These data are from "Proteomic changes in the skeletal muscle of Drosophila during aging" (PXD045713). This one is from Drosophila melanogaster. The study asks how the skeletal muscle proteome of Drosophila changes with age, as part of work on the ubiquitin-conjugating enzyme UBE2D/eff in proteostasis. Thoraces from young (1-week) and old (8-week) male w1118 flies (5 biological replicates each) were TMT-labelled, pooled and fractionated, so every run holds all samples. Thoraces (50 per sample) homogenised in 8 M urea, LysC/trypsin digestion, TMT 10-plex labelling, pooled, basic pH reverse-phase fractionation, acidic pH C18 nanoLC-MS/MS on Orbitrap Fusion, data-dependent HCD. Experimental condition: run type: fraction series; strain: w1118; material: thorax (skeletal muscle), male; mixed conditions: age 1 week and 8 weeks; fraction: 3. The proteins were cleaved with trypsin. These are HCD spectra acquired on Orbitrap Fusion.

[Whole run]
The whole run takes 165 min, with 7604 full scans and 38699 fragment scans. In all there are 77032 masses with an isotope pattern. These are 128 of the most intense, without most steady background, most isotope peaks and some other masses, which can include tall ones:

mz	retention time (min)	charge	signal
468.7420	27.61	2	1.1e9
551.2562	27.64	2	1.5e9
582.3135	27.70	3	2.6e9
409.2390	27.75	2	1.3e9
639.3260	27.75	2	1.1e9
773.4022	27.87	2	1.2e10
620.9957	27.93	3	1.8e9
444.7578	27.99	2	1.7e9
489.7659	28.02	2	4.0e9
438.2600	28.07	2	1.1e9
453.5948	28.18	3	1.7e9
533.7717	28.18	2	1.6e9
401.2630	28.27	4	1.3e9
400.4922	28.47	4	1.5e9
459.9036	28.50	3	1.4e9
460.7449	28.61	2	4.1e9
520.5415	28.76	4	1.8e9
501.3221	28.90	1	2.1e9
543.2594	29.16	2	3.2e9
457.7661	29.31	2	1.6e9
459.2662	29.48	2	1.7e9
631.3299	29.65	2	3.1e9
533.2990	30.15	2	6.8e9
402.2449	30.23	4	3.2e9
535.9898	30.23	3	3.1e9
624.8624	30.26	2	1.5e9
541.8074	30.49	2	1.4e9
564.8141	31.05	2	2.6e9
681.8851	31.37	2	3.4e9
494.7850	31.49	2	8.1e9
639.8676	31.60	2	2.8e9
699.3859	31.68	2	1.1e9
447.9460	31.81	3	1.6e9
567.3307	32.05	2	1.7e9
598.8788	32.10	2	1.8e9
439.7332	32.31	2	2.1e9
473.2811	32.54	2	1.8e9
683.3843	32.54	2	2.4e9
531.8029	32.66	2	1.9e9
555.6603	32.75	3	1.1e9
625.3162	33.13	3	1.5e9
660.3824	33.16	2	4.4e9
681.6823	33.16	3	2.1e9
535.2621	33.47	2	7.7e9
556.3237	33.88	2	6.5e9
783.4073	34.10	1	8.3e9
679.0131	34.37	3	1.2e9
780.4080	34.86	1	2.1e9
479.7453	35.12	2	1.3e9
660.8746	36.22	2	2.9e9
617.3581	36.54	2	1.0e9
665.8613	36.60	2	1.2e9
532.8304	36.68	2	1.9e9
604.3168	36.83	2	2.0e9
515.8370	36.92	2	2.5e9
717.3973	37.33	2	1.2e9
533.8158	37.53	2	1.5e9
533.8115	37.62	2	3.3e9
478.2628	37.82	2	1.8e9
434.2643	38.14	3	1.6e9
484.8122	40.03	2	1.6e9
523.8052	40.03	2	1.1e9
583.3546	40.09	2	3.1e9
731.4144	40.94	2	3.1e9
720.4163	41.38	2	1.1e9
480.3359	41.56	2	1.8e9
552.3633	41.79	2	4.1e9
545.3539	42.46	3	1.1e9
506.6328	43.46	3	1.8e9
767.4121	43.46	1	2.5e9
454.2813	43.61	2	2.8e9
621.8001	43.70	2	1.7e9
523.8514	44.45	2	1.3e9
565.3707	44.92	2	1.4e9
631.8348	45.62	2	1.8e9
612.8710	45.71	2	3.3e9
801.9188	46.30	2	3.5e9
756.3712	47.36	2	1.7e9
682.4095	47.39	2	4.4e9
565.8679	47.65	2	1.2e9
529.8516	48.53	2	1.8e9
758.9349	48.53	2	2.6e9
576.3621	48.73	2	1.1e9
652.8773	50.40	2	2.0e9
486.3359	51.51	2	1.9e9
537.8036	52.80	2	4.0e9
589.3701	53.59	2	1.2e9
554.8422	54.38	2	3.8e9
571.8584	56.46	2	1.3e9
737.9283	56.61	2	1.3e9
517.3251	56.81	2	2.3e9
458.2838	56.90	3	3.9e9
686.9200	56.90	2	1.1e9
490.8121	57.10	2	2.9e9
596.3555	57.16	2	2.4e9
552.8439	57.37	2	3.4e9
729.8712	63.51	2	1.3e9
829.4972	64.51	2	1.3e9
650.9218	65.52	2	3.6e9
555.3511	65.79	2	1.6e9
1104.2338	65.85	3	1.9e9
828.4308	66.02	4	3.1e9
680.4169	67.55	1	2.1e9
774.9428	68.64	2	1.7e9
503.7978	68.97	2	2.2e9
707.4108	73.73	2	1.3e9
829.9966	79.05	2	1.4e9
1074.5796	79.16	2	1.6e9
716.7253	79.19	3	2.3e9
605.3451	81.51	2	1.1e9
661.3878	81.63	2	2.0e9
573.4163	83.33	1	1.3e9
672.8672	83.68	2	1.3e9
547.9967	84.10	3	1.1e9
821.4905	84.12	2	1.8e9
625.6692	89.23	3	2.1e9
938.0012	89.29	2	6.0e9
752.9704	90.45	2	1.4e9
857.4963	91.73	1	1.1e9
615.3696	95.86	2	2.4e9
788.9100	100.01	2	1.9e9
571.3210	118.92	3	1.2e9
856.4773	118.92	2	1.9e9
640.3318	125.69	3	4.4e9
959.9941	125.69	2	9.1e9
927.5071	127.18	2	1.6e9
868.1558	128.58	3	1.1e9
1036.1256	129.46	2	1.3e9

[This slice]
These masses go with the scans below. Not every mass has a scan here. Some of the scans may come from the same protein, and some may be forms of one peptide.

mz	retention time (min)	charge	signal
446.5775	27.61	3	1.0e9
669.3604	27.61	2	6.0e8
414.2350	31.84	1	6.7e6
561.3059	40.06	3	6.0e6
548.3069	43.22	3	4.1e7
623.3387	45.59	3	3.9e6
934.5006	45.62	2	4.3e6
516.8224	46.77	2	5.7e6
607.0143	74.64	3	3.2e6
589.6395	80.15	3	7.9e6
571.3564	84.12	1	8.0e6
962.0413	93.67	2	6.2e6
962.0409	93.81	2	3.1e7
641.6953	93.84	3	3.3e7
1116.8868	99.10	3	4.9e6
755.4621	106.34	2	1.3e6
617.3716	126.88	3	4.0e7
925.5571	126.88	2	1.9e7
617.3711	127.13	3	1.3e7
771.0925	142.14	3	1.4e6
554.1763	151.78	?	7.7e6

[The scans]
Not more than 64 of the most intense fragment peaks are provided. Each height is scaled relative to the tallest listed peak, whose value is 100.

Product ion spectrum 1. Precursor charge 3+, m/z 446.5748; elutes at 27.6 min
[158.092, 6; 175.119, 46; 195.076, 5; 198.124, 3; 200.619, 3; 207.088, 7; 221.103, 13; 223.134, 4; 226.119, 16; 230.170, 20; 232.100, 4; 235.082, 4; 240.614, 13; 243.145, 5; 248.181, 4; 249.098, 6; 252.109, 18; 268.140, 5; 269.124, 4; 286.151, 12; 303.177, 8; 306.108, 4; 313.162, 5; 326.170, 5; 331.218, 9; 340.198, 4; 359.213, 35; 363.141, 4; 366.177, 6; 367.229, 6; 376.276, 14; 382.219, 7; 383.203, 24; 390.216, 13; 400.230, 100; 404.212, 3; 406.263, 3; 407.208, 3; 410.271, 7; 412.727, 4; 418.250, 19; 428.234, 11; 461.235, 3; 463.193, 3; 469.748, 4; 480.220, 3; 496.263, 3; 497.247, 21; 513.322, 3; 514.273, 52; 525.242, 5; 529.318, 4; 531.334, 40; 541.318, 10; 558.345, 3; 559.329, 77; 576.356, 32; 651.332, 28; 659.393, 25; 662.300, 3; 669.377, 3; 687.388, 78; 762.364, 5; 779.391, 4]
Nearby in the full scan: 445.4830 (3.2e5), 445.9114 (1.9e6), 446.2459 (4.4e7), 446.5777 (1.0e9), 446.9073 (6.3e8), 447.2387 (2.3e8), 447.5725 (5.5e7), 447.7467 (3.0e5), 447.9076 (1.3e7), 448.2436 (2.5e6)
Assigned peaks:
y(1) +R 175.119
y(2) +Q 303.177
y(3) +P 400.230
y(3)++ 200.619
y(4) +N 514.273
y(5) +H 651.332
y(5)++ 326.170
y(6) +Q 779.391
b(1) +[+229.1629]-E 359.213
b(3) +SL 559.329
b(4) +Q 687.388
b(5)++ +H 412.727
b(6)++ +N 469.748
y(1)-NH3 158.092
y(2)-NH3 286.151
y(3)-H2O 382.219
y(3)-NH3 383.203
y(4)-H2O 496.263
y(4)-NH3 497.247
y(6)-NH3 762.364
b(2)-H2O 428.234
b(3)-H2O 541.318
b(4)-H2O 669.377
b(5)-NH3++ 404.212
b(6)-NH3++ 461.235
a(1) 331.218
a(2) 418.250
a(3) 531.334
a(4) 659.393
int. PQ-CO 198.124
int. PQ 226.119
int. HN 252.109
whole tag 230.170
Putative IDs:
* [+229.1629]-ESLQHNPQR (99%)
Protein: GH07049p (Dmel\CG6409, Q9VTC3)

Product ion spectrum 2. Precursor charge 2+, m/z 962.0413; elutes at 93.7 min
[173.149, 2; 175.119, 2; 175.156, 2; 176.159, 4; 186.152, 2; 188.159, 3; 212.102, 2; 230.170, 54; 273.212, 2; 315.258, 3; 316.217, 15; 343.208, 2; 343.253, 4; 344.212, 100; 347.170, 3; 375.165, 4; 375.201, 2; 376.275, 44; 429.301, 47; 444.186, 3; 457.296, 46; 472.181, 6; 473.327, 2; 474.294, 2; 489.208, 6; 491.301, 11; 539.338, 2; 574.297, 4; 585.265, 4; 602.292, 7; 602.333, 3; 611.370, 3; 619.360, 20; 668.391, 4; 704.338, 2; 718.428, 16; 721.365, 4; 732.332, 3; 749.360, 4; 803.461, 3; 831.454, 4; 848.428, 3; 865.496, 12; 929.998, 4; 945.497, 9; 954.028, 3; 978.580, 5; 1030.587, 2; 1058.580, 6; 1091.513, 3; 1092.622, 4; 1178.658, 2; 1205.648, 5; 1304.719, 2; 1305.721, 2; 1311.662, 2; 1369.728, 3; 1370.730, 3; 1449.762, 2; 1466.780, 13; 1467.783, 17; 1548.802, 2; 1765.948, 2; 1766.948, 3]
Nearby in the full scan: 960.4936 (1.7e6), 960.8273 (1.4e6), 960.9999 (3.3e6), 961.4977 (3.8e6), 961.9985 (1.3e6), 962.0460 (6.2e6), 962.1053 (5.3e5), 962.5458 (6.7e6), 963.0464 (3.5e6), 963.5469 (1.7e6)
Assigned peaks:
y(1) +K[+229.1629] 376.275
y(2) +D 491.301
y(3) +Q 619.360
y(4) +V 718.428
y(5) +F 865.496
y(6) +L 978.580
y(7) +N 1092.622
y(10) +GGY 1369.728
y(11) +P 1466.780
b(1) +[+229.1629]-N 344.212
b(2) +I 457.296
b(4) +PG 611.370
b(5) +G 668.391
b(6) +Y 831.454
b(7) +N 945.497
b(8) +L 1058.580
b(9) +F 1205.648
b(10) +V 1304.719
y(3)-NH3 602.333
y(11)-NH3 1449.762
a(1) 316.217
a(2) 429.301
a(6) 803.461
a(8) 1030.587
int. PGG 212.102
int. PGGY 375.165
int. NLF 375.201
int. PGGYN 489.208
int. PGGYNL 602.292
whole tag 230.170
b(10) 13C 1305.721
y(10) 13C 1370.730
y(11) 13C 1467.783
Putative IDs:
* [+229.1629]-NIPGGYNLFVQDK[+229.1629] (99%)
Protein: Chloride intracellular channel Clic (Clic, Q9VY78)

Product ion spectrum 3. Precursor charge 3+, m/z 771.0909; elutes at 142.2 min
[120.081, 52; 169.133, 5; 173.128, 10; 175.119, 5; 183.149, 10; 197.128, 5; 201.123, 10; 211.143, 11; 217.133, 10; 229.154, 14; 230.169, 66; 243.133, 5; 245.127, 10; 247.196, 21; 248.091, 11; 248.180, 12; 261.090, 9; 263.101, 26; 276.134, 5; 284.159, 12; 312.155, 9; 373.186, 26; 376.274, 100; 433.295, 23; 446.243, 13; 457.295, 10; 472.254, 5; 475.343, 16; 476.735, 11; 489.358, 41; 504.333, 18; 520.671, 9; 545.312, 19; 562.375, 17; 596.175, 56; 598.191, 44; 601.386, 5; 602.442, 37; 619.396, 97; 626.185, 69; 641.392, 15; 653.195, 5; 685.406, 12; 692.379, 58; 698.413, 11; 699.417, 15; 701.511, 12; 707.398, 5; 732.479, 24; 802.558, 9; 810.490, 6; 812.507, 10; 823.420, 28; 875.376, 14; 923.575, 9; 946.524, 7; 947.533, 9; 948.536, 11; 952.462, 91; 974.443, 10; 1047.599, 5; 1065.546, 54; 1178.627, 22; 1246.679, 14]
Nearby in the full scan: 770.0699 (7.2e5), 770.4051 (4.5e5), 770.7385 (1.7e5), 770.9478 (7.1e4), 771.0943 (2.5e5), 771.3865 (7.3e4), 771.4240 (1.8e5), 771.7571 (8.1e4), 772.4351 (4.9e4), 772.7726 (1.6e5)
Assigned peaks:
y(1) +K[+229.1629] 376.274
y(2) +V 475.343
y(3) +S 562.375
y(4) +G 619.396
y(5) +I 732.479
b(2) +[+229.1629]-TD 446.243
b(3) +V 545.312
b(4) +F 692.379
b(5) +M 823.420
b(6) +E 952.462
b(7) +L 1065.546
b(8) +L 1178.627
y(4)-H2O 601.386
int. EL 243.133
int. ME 261.090
imm(F) 120.081
whole tag 230.169
Putative IDs:
* [+229.1629]-TDVFMELLENGTIGSVK[+229.1629] (99%)
Protein: Serrate RNA effector molecule homolog (Ars2, Q9V9K7)

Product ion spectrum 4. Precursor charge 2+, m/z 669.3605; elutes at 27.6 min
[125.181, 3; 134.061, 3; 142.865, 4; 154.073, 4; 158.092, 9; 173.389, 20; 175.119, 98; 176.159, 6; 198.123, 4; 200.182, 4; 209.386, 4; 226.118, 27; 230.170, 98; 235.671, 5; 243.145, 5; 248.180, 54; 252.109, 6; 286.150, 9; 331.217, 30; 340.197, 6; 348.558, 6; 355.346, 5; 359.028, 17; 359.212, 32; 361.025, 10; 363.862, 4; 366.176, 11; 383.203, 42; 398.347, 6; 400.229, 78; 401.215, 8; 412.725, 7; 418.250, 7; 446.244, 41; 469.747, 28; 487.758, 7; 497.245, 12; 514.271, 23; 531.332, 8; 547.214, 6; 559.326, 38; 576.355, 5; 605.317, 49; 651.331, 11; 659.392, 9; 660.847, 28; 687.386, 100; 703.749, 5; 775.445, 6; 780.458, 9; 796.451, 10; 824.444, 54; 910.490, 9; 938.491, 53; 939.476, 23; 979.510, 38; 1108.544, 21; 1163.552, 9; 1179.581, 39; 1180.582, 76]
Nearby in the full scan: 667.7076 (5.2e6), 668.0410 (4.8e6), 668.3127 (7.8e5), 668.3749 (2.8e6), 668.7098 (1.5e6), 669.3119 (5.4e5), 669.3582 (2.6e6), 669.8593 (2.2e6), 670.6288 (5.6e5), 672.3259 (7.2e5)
Same neutral mass as scan 1, in a different charge state and at about the same time. The peaks in common include that scan's b(3), b(4), b(5)++, b(6)++, y(1), y(3), y(4) and y(5).
Assigned peaks:
y(1) +R 175.119
y(3) +PQ 400.229
y(4) +N 514.271
y(5) +H 651.331
y(8) +SLQ 979.510
b(1) +[+229.1629]-E 359.212
b(2) +S 446.244
b(3) +L 559.326
b(4) +Q 687.386
b(5) +H 824.444
b(5)++ 412.725
b(6) +N 938.491
b(6)++ 469.747
y(1)-NH3 158.092
y(2)-NH3 286.150
y(3)-NH3 383.203
y(4)-NH3 497.245
a(1) 331.217
a(2) 418.250
a(3) 531.332
a(4) 659.392
a(5) 796.451
a(6) 910.490
precursor-NH3++ 660.847
int. PQ-CO 198.123
int. PQ 226.118
int. HN 252.109
whole tag 230.170
Putative IDs:
* [+229.1629]-ESLQHNPQR (99%)
Protein: GH07049p (Dmel\CG6409, Q9VTC3)

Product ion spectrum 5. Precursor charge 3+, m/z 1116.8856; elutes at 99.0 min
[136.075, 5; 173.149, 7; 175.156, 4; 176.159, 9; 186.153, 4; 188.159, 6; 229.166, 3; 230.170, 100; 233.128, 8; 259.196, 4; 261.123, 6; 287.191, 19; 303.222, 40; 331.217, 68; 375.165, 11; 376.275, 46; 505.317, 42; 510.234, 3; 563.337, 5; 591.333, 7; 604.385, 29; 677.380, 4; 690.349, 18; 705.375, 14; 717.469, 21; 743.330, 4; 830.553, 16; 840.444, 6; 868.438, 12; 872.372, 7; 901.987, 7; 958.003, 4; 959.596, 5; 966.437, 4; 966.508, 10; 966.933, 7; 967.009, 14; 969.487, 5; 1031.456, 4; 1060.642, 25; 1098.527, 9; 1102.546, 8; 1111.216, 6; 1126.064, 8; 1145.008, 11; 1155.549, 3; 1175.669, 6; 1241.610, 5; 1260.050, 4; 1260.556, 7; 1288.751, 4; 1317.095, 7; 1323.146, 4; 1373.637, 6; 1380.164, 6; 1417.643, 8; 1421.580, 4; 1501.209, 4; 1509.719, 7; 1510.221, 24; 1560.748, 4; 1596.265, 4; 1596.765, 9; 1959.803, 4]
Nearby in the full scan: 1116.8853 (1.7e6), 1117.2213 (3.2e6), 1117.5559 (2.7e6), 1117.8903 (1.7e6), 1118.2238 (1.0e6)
Assigned peaks:
y(1) +K[+229.1629] 376.275
y(2) +E 505.317
y(3) +V 604.385
y(4) +L 717.469
y(5) +L 830.553
y(6) +E 959.596
y(7) +T 1060.642
y(8) +D 1175.669
y(9) +L 1288.751
y(13)++ 901.987
y(14)++ +E 966.508
y(17)++ +GFD 1126.064
y(23)++ 1509.719
b(1) +[+229.1629]-T 331.217
b(3) +PY 591.333
b(4) +N 705.375
b(5) +Y 868.438
b(6) +T 969.487
b(7) +E 1098.527
b(8) +G 1155.549
b(10) +FD 1417.643
b(14)++ 966.437
b(17)++ +ELD 1145.008
b(19)++ +TE 1260.050
y(14)-NH3++ 958.003
y(23)-NH3++ 1501.209
a(1) 303.222
a(3) 563.337
a(4) 677.380
a(5) 840.444
precursor-NH3+++ 1111.216
int. PY-CO 233.128
int. PY 261.123
int. PYN 375.165
imm(Y) 136.075
whole tag 230.170
b(14)++ 13C 966.933
y(14)++ 13C 967.009
b(19)++ 13C 1260.556
y(23)++ 13C 1510.221
Putative IDs:
* [+229.1629]-TPYNYTEGFDENRDELDTELLVEK[+229.1629] (99%)
Protein: Inhibitor-2, isoform B (I-2, A8JNP7)

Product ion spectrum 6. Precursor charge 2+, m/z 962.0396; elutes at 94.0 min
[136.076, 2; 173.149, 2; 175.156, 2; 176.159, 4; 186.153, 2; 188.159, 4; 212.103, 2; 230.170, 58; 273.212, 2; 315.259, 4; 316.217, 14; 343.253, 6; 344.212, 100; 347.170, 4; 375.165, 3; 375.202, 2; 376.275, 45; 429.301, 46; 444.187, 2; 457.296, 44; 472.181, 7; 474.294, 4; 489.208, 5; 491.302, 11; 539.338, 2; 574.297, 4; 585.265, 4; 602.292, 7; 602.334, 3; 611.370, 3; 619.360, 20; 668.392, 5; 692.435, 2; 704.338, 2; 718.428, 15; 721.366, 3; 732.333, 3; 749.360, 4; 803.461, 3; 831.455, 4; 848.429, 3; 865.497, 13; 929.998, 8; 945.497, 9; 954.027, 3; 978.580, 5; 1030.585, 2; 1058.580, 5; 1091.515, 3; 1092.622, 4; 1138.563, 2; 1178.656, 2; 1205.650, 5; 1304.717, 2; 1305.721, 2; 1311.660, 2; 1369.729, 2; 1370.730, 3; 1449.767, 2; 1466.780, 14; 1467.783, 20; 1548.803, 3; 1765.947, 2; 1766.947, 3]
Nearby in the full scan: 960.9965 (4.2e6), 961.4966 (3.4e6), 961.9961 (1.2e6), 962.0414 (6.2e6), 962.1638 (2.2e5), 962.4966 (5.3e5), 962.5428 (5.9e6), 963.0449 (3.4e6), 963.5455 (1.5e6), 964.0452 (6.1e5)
The same precursor as scan 2 and at about the same time. The peaks in common include scan 2's y(2), y(3), y(4), y(5), y(6), y(7), y(10) and y(11).
Assigned peaks:
y(1) +K[+229.1629] 376.275
y(2) +D 491.302
y(3) +Q 619.360
y(4) +V 718.428
y(5) +F 865.497
y(6) +L 978.580
y(7) +N 1092.622
y(10) +GGY 1369.729
y(11) +P 1466.780
b(1) +[+229.1629]-N 344.212
b(2) +I 457.296
b(4) +PG 611.370
b(5) +G 668.392
b(6) +Y 831.455
b(7) +N 945.497
b(8) +L 1058.580
b(9) +F 1205.650
b(10) +V 1304.717
y(3)-NH3 602.334
y(11)-NH3 1449.767
a(1) 316.217
a(2) 429.301
a(6) 803.461
a(8) 1030.585
int. PGG 212.103
int. PGGY 375.165
int. NLF 375.202
int. PGGYN 489.208
int. PGGYNL 602.292
imm(Y) 136.076
whole tag 230.170
b(10) 13C 1305.721
y(10) 13C 1370.730
y(11) 13C 1467.783
Putative IDs:
* [+229.1629]-NIPGGYNLFVQDK[+229.1629] (99%)
Protein: Chloride intracellular channel Clic (Clic, Q9VY78)

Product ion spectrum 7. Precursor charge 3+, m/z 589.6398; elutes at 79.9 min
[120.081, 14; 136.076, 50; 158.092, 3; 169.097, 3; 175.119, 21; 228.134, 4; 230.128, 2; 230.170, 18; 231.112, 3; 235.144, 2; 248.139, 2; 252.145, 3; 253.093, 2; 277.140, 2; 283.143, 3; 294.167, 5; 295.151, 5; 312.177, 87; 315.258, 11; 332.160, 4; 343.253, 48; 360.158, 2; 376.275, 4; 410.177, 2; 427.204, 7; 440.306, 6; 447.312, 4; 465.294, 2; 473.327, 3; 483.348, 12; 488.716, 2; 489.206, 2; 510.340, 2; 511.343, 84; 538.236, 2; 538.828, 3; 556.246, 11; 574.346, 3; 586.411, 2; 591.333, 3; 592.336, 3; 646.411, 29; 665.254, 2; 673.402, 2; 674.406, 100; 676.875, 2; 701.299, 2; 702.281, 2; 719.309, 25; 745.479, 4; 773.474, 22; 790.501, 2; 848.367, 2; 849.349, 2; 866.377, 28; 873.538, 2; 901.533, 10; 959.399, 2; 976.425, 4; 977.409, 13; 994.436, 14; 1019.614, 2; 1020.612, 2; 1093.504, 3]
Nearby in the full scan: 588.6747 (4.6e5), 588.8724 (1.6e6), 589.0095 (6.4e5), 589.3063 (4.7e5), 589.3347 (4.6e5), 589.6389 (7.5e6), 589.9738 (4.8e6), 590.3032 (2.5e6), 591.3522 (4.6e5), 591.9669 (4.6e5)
Assigned peaks:
y(1) +R 175.119
y(2) +H 312.177
y(3) +D 427.204
y(4) +E 556.246
y(5) +Y 719.309
y(5)++ 360.158
y(6) +F 866.377
y(7) +Q 994.436
y(8) +V 1093.504
b(1) +[+229.1629]-L 343.253
b(2) +P 440.306
b(3) +A 511.343
b(4) +Y 674.406
b(5) +V 773.474
b(6) +Q 901.533
y(1)-NH3 158.092
y(2)-H2O 294.167
y(2)-NH3 295.151
y(3)-NH3 410.177
y(4)-H2O 538.236
y(5)-H2O 701.299
y(5)-NH3 702.281
y(6)-H2O 848.367
y(6)-NH3 849.349
y(7)-H2O 976.425
y(7)-NH3 977.409
y(7)-H2O++ 488.716
y(7)-NH3++ 489.206
a(1) 315.258
a(3) 483.348
a(4) 646.411
a(5) 745.479
a(6) 873.538
int. PA 169.097
int. VQ 228.134
int. DH 253.093
int. PAY 332.160
imm(F) 120.081
imm(Y) 136.076
whole tag 230.170
Putative IDs:
* [+229.1629]-LPAYVQFYEDHR (99%)
Protein: Eukaryotic translation initiation factor 3 subunit M (eIF3m, Q7JVI3)

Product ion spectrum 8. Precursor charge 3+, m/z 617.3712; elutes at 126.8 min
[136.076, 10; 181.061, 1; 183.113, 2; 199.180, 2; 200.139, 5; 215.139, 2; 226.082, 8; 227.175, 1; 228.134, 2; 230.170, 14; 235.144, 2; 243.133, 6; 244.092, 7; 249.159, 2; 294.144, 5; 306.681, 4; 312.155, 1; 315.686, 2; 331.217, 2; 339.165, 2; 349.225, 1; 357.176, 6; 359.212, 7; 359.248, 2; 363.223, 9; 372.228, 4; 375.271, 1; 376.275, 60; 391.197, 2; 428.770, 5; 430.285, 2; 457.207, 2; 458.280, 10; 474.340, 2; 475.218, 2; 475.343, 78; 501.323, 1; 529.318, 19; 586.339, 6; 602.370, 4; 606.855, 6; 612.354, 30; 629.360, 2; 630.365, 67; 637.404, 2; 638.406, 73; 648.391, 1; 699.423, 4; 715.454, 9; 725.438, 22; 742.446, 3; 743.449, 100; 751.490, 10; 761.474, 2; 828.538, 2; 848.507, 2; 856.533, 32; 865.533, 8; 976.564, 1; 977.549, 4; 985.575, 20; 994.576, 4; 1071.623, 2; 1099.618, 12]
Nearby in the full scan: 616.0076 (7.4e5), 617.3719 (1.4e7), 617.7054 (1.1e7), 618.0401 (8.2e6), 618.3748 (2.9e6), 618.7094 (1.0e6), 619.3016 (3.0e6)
Assigned peaks:
y(1) +K[+229.1629] 376.275
y(2) +V 475.343
y(3) +Y 638.406
y(4) +L 751.490
y(5) +N 865.533
y(6) +E 994.576
b(1) +[+229.1629]-E 359.212
b(2) +V 458.280
b(3) +A 529.318
b(4) +T 630.365
b(5) +L 743.449
b(6) +I 856.533
b(7) +E 985.575
b(8) +N 1099.618
y(1)-NH3 359.248
y(5)-NH3 848.507
y(6)-H2O 976.564
y(6)-NH3 977.549
b(4)-H2O 612.354
b(5)-H2O 725.438
a(1) 331.217
a(2) 430.285
a(3) 501.323
a(4) 602.370
a(5) 715.454
a(6) 828.538
a(8) 1071.623
int. LI-CO 199.180
int. NL-CO 200.139
int. TL 215.139
int. EN-H2O 226.082
int. LI 227.175
int. NL 228.134
int. IE 243.133
int. EN 244.092
int. IEN-H2O 339.165
int. IEN 357.176
int. NLY 391.197
imm(Y) 136.076
whole tag 230.170
Putative IDs:
* [+229.1629]-EVATLIENLYVK[+229.1629] (99%)
Protein: Chloride intracellular channel Clic (Clic, Q9VY78)

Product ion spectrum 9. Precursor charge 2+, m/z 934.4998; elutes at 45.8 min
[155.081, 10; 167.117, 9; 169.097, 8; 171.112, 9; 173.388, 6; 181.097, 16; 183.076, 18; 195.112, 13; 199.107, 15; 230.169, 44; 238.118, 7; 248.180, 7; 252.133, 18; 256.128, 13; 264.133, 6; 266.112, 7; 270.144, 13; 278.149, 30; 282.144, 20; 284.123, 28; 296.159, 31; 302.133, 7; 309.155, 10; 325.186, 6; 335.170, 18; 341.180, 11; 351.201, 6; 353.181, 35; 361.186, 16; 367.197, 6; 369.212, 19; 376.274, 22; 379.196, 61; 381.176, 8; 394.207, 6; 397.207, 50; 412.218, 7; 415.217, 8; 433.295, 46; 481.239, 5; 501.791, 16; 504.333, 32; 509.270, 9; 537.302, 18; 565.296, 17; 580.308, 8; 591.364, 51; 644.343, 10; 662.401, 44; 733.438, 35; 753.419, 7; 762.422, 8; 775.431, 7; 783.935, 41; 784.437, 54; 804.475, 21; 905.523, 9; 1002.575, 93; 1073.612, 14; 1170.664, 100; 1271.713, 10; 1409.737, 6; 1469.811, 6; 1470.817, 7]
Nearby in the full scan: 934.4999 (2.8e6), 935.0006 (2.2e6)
Assigned peaks:
y(1) +K[+229.1629] 376.274
y(2) +G 433.295
y(3) +A 504.333
y(4) +S 591.364
y(5) +A 662.401
y(6) +A 733.438
y(7) +A 804.475
y(8) +T 905.523
y(9) +P 1002.575
y(9)++ 501.791
y(10) +A 1073.612
y(11) +P 1170.664
y(12) +T 1271.713
y(14) +PT 1469.811
y(15)++ +P 783.935
b(3) +[+42.0106]-SAT 302.133
b(2)-H2O 183.076
b(3)-H2O 284.123
b(4)-H2O 381.176
int. PP-CO 167.117
int. PA 169.097
int. TP-CO 171.112
int. TP-H2O 181.097
int. PP 195.112
int. TP 199.107
int. ATP-H2O 252.133
int. ATP 270.144
int. TPP-H2O 278.149
int. TPP 296.159
int. APTA 341.180
int. ATPP 367.197
int. TPPT 397.207
int. PTAAA 412.218
int. PAPTAA 509.270
int. PPTTPA 565.296
whole tag 230.169
y(15)++ 13C 784.437
y(14) 13C 1470.817
Putative IDs:
* [+42.0106]-SATPPTTPAPTAAASAGK[+229.1629] (99%)
Protein: Mitochondrial pyruvate carrier (Mpc2b, Q9VHB2)

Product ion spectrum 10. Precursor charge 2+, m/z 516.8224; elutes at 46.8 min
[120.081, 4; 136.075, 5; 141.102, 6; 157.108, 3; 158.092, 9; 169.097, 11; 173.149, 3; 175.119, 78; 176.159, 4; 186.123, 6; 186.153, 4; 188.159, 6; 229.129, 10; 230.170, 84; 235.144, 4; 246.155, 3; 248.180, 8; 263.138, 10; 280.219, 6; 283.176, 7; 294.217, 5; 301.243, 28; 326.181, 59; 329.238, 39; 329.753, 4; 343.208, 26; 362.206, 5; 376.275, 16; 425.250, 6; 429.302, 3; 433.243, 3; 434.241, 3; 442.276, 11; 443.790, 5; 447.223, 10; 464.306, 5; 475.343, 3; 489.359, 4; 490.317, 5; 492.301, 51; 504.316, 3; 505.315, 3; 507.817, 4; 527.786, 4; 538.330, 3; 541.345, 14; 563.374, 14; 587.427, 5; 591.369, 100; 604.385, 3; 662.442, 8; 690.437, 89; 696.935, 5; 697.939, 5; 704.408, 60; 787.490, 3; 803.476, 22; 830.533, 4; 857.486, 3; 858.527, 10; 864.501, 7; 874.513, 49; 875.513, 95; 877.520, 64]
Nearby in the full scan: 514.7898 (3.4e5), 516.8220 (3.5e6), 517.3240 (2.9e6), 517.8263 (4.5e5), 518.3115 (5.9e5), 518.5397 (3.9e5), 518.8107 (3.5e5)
Assigned peaks:
y(1) +R 175.119
y(2) +A 246.155
y(3) +P 343.208
y(4) +V 442.276
y(5) +V 541.345
y(6) +Y 704.408
b(1) +[+229.1629]-V 329.238
b(2) +Y 492.301
b(3) +V 591.369
b(4) +V 690.437
b(5) +P 787.490
b(6) +A 858.527
y(1)-H2O 157.108
y(1)-NH3 158.092
y(2)-NH3 229.129
y(3)-NH3 326.181
y(4)-NH3 425.250
a(1) 301.243
a(2) 464.306
a(3) 563.374
a(4) 662.442
a(6) 830.533
precursor-H2O++ 507.817
int. PA-CO 141.102
int. PA 169.097
int. YV-CO 235.144
int. YV 263.138
int. YVV 362.206
imm(Y) 136.075
whole tag 230.170
Putative IDs:
* [+229.1629]-VYVVPAR (99%)
Protein: E3 ubiquitin-protein ligase Godzilla (gzl, Q9VI20)

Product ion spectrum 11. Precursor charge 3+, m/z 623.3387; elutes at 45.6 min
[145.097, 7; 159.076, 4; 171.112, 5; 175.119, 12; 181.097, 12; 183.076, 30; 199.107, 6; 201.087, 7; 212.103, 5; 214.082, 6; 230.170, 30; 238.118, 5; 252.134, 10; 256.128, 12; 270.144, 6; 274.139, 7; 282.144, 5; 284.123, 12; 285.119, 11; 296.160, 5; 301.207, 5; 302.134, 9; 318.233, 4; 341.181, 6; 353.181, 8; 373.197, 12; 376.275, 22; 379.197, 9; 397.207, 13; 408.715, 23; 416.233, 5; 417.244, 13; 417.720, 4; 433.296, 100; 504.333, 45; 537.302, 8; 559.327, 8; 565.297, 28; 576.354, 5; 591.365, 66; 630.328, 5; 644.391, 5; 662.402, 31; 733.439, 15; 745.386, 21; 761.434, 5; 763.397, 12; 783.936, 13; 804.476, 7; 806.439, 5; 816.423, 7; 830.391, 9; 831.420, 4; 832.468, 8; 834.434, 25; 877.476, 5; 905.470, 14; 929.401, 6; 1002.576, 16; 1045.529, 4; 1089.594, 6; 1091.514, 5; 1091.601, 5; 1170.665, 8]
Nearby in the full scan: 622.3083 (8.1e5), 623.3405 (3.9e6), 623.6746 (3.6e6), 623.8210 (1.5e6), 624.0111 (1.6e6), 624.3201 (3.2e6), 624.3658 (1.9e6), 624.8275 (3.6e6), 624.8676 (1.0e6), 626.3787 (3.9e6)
The same neutral mass as scan 9, at another charge and at about the same time. Shared peaks include that scan's y(3), y(4), y(5), y(6), y(7), y(9), y(11) and y(15)++.
Assigned peaks:
y(1) +K[+229.1629] 376.275
y(2) +G 433.296
y(3) +A 504.333
y(4) +S 591.365
y(5) +A 662.402
y(6) +A 733.439
y(7) +A 804.476
y(9) +PT 1002.576
y(11) +PA 1170.665
y(15)++ 783.936
b(2) +[+42.0106]-SA 201.087
b(3) +T 302.134
y(5)-H2O 644.391
b(2)-H2O 183.076
b(3)-H2O 284.123
a(3) 274.139
int. AS 159.076
int. TP-CO 171.112
int. TP-H2O 181.097
int. TP 199.107
int. ATP-H2O 252.134
int. ATP 270.144
int. TPP 296.160
int. APTA 341.181
int. TPPT 397.207
int. PPTTPA 565.297
whole tag 230.170
Putative IDs:
* [+42.0106]-SATPPTTPAPTAAASAGK[+229.1629] (99%)
Protein: Mitochondrial pyruvate carrier (Mpc2b, Q9VHB2)

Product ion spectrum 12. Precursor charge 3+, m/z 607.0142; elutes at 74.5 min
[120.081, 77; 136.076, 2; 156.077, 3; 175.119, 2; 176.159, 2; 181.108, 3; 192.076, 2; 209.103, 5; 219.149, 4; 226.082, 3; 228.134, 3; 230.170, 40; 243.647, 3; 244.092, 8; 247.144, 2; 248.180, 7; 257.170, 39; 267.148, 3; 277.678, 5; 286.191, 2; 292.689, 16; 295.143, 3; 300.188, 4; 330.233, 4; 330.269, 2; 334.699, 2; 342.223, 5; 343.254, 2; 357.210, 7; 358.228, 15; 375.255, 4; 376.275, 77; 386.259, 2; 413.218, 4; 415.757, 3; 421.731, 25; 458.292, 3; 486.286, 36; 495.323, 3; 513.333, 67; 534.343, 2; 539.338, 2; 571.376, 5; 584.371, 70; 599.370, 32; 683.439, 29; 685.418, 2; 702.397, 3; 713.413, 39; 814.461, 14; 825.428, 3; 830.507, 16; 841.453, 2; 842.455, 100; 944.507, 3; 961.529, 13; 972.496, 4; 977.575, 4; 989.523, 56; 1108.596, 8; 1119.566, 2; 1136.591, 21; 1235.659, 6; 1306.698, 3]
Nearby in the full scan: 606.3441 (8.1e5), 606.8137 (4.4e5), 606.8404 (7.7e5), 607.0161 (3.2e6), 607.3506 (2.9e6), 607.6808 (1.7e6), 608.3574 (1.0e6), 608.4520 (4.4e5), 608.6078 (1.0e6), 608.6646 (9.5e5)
Assigned peaks:
y(1) +K[+229.1629] 376.275
y(2) +H 513.333
y(2)++ 257.170
y(3) +A 584.371
y(3)++ 292.689
y(4) +V 683.439
y(4)++ 342.223
y(5) +F 830.507
y(5)++ 415.757
y(6) +F 977.575
b(1) +[+229.1629]-Q 358.228
b(2) +Q 486.286
b(3) +L 599.370
b(4) +N 713.413
b(5) +E 842.455
b(6) +F 989.523
b(7) +F 1136.591
b(8) +V 1235.659
b(9) +A 1306.698
y(2)-H2O 495.323
b(5)-NH3 825.428
b(6)-NH3 972.496
b(7)-NH3 1119.566
a(1) 330.233
a(2) 458.292
a(3) 571.376
a(4) 685.418
a(5) 814.461
a(6) 961.529
a(7) 1108.596
int. AH-CO 181.108
int. AH 209.103
int. FV-CO 219.149
int. NE-H2O 226.082
int. LN 228.134
int. NE 244.092
int. FV 247.144
int. FF-CO 267.148
int. FF 295.143
imm(F) 120.081
whole tag 230.170
Putative IDs:
* [+229.1629]-QQLNEFFVAHK[+229.1629] (99%)
Protein: Serrate RNA effector molecule homolog (Ars2, Q9V9K7)

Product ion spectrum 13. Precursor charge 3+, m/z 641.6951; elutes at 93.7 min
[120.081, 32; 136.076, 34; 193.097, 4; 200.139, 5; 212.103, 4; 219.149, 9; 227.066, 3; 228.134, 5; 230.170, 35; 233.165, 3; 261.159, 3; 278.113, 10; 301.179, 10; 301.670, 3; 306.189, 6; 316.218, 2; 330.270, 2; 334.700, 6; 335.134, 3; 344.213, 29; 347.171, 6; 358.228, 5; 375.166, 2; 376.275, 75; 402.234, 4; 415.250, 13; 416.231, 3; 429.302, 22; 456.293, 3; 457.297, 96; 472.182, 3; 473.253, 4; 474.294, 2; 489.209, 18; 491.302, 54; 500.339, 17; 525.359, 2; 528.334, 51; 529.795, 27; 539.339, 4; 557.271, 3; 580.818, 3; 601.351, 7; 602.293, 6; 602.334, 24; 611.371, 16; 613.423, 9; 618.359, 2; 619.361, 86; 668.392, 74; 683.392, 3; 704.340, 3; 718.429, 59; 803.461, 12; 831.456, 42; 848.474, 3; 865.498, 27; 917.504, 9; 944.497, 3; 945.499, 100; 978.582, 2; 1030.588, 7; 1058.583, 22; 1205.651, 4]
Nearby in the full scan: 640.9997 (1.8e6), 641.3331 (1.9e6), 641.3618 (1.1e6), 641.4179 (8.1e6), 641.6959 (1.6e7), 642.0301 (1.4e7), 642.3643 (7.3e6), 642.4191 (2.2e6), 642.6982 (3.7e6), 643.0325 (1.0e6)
The same neutral mass as scan 6, at another charge and at about the same time. The peaks in common include that scan's b(8), b(9), y(1), y(2), y(3), y(4), y(5) and y(6).
Assigned peaks:
y(1) +K[+229.1629] 376.275
y(2) +D 491.302
y(3) +Q 619.361
y(4) +V 718.429
y(5) +F 865.498
y(6) +L 978.582
b(1) +[+229.1629]-N 344.213
b(2) +I 457.297
b(4) +PG 611.371
b(5) +G 668.392
b(6) +Y 831.456
b(7) +N 945.499
b(8) +L 1058.583
b(9) +F 1205.651
y(3)-H2O 601.351
y(3)-NH3 602.334
y(3)-H2O++ 301.179
y(3)-NH3++ 301.670
y(5)-NH3 848.474
a(1) 316.218
a(2) 429.302
a(6) 803.461
a(7) 917.504
a(8) 1030.588
int. NL-CO 200.139
int. PGG 212.103
int. NL 228.134
int. LF-CO 233.165
int. LF 261.159
int. YN 278.113
int. GYN 335.134
int. PGGY 375.166
int. PGGYN 489.209
int. PGGYNL 602.293
imm(F) 120.081
imm(Y) 136.076
whole tag 230.170
Putative IDs:
* [+229.1629]-NIPGGYNLFVQDK[+229.1629] (99%)
Protein: Chloride intracellular channel Clic (Clic, Q9VY78)

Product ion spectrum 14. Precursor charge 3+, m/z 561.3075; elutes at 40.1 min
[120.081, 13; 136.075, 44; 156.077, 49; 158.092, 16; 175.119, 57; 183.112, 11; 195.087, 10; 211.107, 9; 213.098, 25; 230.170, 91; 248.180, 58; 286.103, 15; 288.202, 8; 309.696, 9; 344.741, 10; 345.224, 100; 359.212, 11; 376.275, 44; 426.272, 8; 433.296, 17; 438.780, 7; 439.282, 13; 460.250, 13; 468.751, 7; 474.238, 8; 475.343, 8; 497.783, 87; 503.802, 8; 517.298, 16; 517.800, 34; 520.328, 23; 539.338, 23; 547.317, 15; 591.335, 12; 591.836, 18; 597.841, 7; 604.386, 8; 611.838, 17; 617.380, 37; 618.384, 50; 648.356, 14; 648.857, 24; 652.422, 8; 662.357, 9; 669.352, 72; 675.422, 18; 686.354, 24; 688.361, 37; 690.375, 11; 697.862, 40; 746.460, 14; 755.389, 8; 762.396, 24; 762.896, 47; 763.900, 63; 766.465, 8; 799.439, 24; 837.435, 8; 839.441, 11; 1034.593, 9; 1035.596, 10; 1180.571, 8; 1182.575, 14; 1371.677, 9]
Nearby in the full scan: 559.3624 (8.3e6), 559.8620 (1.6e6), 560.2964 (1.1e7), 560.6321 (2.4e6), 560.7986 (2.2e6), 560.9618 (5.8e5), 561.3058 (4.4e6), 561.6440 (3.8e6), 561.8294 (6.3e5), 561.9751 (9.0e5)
Assigned peaks:
y(1) +R 175.119
y(2) +L 288.202
y(3) +G 345.224
y(4) +D 460.250
y(6) +VE 688.361
y(9)++ +K[+229.1629]YD 662.357
b(1) +[+229.1629]-E 359.212
b(4)++ +K[+229.1629]YD 497.783
b(5)++ +V 547.317
b(6)++ +E 611.838
b(7)++ +D 669.352
b(8)++ +G 697.862
y(1)-NH3 158.092
imm(Y) 136.075
whole tag 230.170
Putative IDs:
* [+229.1629]-EK[+229.1629]YDVEDGLR (99%)
Protein: Serrate RNA effector molecule homolog (Ars2, Q9V9K7)

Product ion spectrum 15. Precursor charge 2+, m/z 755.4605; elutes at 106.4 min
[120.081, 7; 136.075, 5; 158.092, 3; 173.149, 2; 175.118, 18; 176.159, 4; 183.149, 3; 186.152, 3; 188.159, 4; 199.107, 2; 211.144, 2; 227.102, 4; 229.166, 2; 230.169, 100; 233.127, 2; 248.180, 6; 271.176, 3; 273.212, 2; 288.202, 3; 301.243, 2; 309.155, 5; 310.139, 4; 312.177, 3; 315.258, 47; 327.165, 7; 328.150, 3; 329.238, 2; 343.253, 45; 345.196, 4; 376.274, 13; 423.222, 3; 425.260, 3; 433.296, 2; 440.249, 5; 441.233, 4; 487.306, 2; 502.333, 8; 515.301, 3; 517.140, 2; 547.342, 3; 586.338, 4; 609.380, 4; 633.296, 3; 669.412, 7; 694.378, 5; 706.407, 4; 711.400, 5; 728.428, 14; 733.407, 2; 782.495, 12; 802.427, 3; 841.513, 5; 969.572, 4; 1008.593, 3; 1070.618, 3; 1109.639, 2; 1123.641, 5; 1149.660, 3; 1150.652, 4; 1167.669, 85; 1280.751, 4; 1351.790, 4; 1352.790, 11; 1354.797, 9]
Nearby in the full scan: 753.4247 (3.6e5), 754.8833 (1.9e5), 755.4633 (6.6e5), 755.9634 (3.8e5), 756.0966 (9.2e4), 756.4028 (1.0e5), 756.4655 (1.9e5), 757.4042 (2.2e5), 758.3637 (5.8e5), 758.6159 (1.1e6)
Assigned peaks:
y(1) +R 175.118
y(2) +L 288.202
y(4) +TL 502.333
y(6) +PE 728.428
y(7) +L 841.513
y(8) +Q 969.572
y(9) +T 1070.618
y(10) +P 1167.669
b(1) +[+229.1629]-I 343.253
b(4) +PTQ 669.412
b(5) +L 782.495
b(7) +PE 1008.593
b(8) +T 1109.639
y(1)-NH3 158.092
y(2)-NH3 271.176
y(6)-NH3 711.400
y(10)-H2O 1149.660
y(10)-NH3 1150.652
a(1) 315.258
int. LP-CO 183.149
int. PT 199.107
int. LP 211.144
int. PE 227.102
int. PTQ-H2O 309.155
int. PET-H2O 310.139
int. PTQ 327.165
int. PET 328.150
int. PTQL 440.249
int. LPET 441.233
whole tag 230.169
Putative IDs:
* [+229.1629]-IPTQLPETLLR (99%)
Protein: RE54577p (CT15357, Q9W128)

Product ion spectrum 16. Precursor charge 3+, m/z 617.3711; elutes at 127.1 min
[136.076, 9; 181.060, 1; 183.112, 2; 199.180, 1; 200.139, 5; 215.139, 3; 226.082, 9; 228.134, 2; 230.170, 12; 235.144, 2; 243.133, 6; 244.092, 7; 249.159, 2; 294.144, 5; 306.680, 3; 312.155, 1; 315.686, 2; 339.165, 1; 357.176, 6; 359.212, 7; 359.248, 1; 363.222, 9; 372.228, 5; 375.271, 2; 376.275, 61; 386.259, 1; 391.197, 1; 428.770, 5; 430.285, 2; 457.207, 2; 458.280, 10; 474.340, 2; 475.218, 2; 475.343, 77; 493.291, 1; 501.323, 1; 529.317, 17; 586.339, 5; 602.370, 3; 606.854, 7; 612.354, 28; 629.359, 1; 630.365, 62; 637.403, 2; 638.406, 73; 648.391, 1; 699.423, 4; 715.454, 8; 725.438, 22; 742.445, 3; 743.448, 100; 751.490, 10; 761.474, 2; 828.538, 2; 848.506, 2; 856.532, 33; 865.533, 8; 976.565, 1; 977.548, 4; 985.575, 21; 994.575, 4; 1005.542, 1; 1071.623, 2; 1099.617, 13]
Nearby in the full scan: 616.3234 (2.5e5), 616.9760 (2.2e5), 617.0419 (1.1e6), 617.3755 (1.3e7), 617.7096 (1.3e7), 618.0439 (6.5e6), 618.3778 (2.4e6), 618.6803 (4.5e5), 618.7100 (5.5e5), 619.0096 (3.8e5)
The same precursor as scan 8 and at about the same time. Shared peaks include scan 8's b(7), b(8), y(1), y(2), y(3), y(4), y(5) and y(6).
Assigned peaks:
y(1) +K[+229.1629] 376.275
y(2) +V 475.343
y(3) +Y 638.406
y(4) +L 751.490
y(5) +N 865.533
y(6) +E 994.575
b(1) +[+229.1629]-E 359.212
b(2) +V 458.280
b(3) +A 529.317
b(4) +T 630.365
b(5) +L 743.448
b(6) +I 856.532
b(7) +E 985.575
b(8) +N 1099.617
y(1)-NH3 359.248
y(5)-NH3 848.506
y(6)-H2O 976.565
y(6)-NH3 977.548
b(4)-H2O 612.354
b(5)-H2O 725.438
a(2) 430.285
a(3) 501.323
a(4) 602.370
a(5) 715.454
a(6) 828.538
a(8) 1071.623
int. NL-CO 200.139
int. TL 215.139
int. EN-H2O 226.082
int. NL 228.134
int. IE 243.133
int. EN 244.092
int. IEN-H2O 339.165
int. IEN 357.176
int. NLY 391.197
imm(Y) 136.076
whole tag 230.170
Putative IDs:
* [+229.1629]-EVATLIENLYVK[+229.1629] (99%)
Protein: Chloride intracellular channel Clic (Clic, Q9VY78)

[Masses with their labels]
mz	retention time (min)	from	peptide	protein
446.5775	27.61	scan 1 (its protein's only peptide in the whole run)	[+229.1629]-ESLQHNPQR	GH07049p (Q9VTC3) (rests on one peptide)
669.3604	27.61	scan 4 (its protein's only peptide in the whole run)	[+229.1629]-ESLQHNPQR	GH07049p (Q9VTC3) (rests on one peptide)
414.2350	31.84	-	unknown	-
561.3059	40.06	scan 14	[+229.1629]-EK[+229.1629]YDVEDGLR	Ars2
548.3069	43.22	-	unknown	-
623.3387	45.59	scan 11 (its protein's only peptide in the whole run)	[+42.0106]-SATPPTTPAPTAAASAGK[+229.1629]	Mpc2b (rests on one peptide)
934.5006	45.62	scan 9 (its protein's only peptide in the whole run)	[+42.0106]-SATPPTTPAPTAAASAGK[+229.1629]	Mpc2b (rests on one peptide)
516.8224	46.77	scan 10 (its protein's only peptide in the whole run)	[+229.1629]-VYVVPAR	gzl (rests on one peptide)
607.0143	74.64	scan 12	[+229.1629]-QQLNEFFVAHK[+229.1629]	Ars2
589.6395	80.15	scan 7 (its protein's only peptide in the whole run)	[+229.1629]-LPAYVQFYEDHR	eIF3m (rests on one peptide)
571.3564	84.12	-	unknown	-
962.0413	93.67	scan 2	[+229.1629]-NIPGGYNLFVQDK[+229.1629]	Clic
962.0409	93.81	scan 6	[+229.1629]-NIPGGYNLFVQDK[+229.1629]	Clic
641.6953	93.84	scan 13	[+229.1629]-NIPGGYNLFVQDK[+229.1629]	Clic
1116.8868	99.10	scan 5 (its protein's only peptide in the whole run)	[+229.1629]-TPYNYTEGFDENRDELDTELLVEK[+229.1629]	I-2 (rests on one peptide)
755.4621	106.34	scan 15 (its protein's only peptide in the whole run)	[+229.1629]-IPTQLPETLLR	RE54577p (Q9W128) (rests on one peptide)
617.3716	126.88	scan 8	[+229.1629]-EVATLIENLYVK[+229.1629]	Clic
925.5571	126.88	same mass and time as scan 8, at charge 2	[+229.1629]-EVATLIENLYVK[+229.1629]	Clic
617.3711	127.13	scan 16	[+229.1629]-EVATLIENLYVK[+229.1629]	Clic
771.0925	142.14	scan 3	[+229.1629]-TDVFMELLENGTIGSVK[+229.1629]	Ars2
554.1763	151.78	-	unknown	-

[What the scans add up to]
- Scans 2, 6, 8, 13 and 16: 2 peptides of Chloride intracellular channel Clic (Clic, Q9VY78). These scans cover residues 107-131 of its 260 residues.
- Scans 3, 12 and 14: 3 peptides of Serrate RNA effector molecule homolog (Ars2, Q9V9K7). These scans cover residues 188-198, 227-243 and 394-403 of its 943 residues.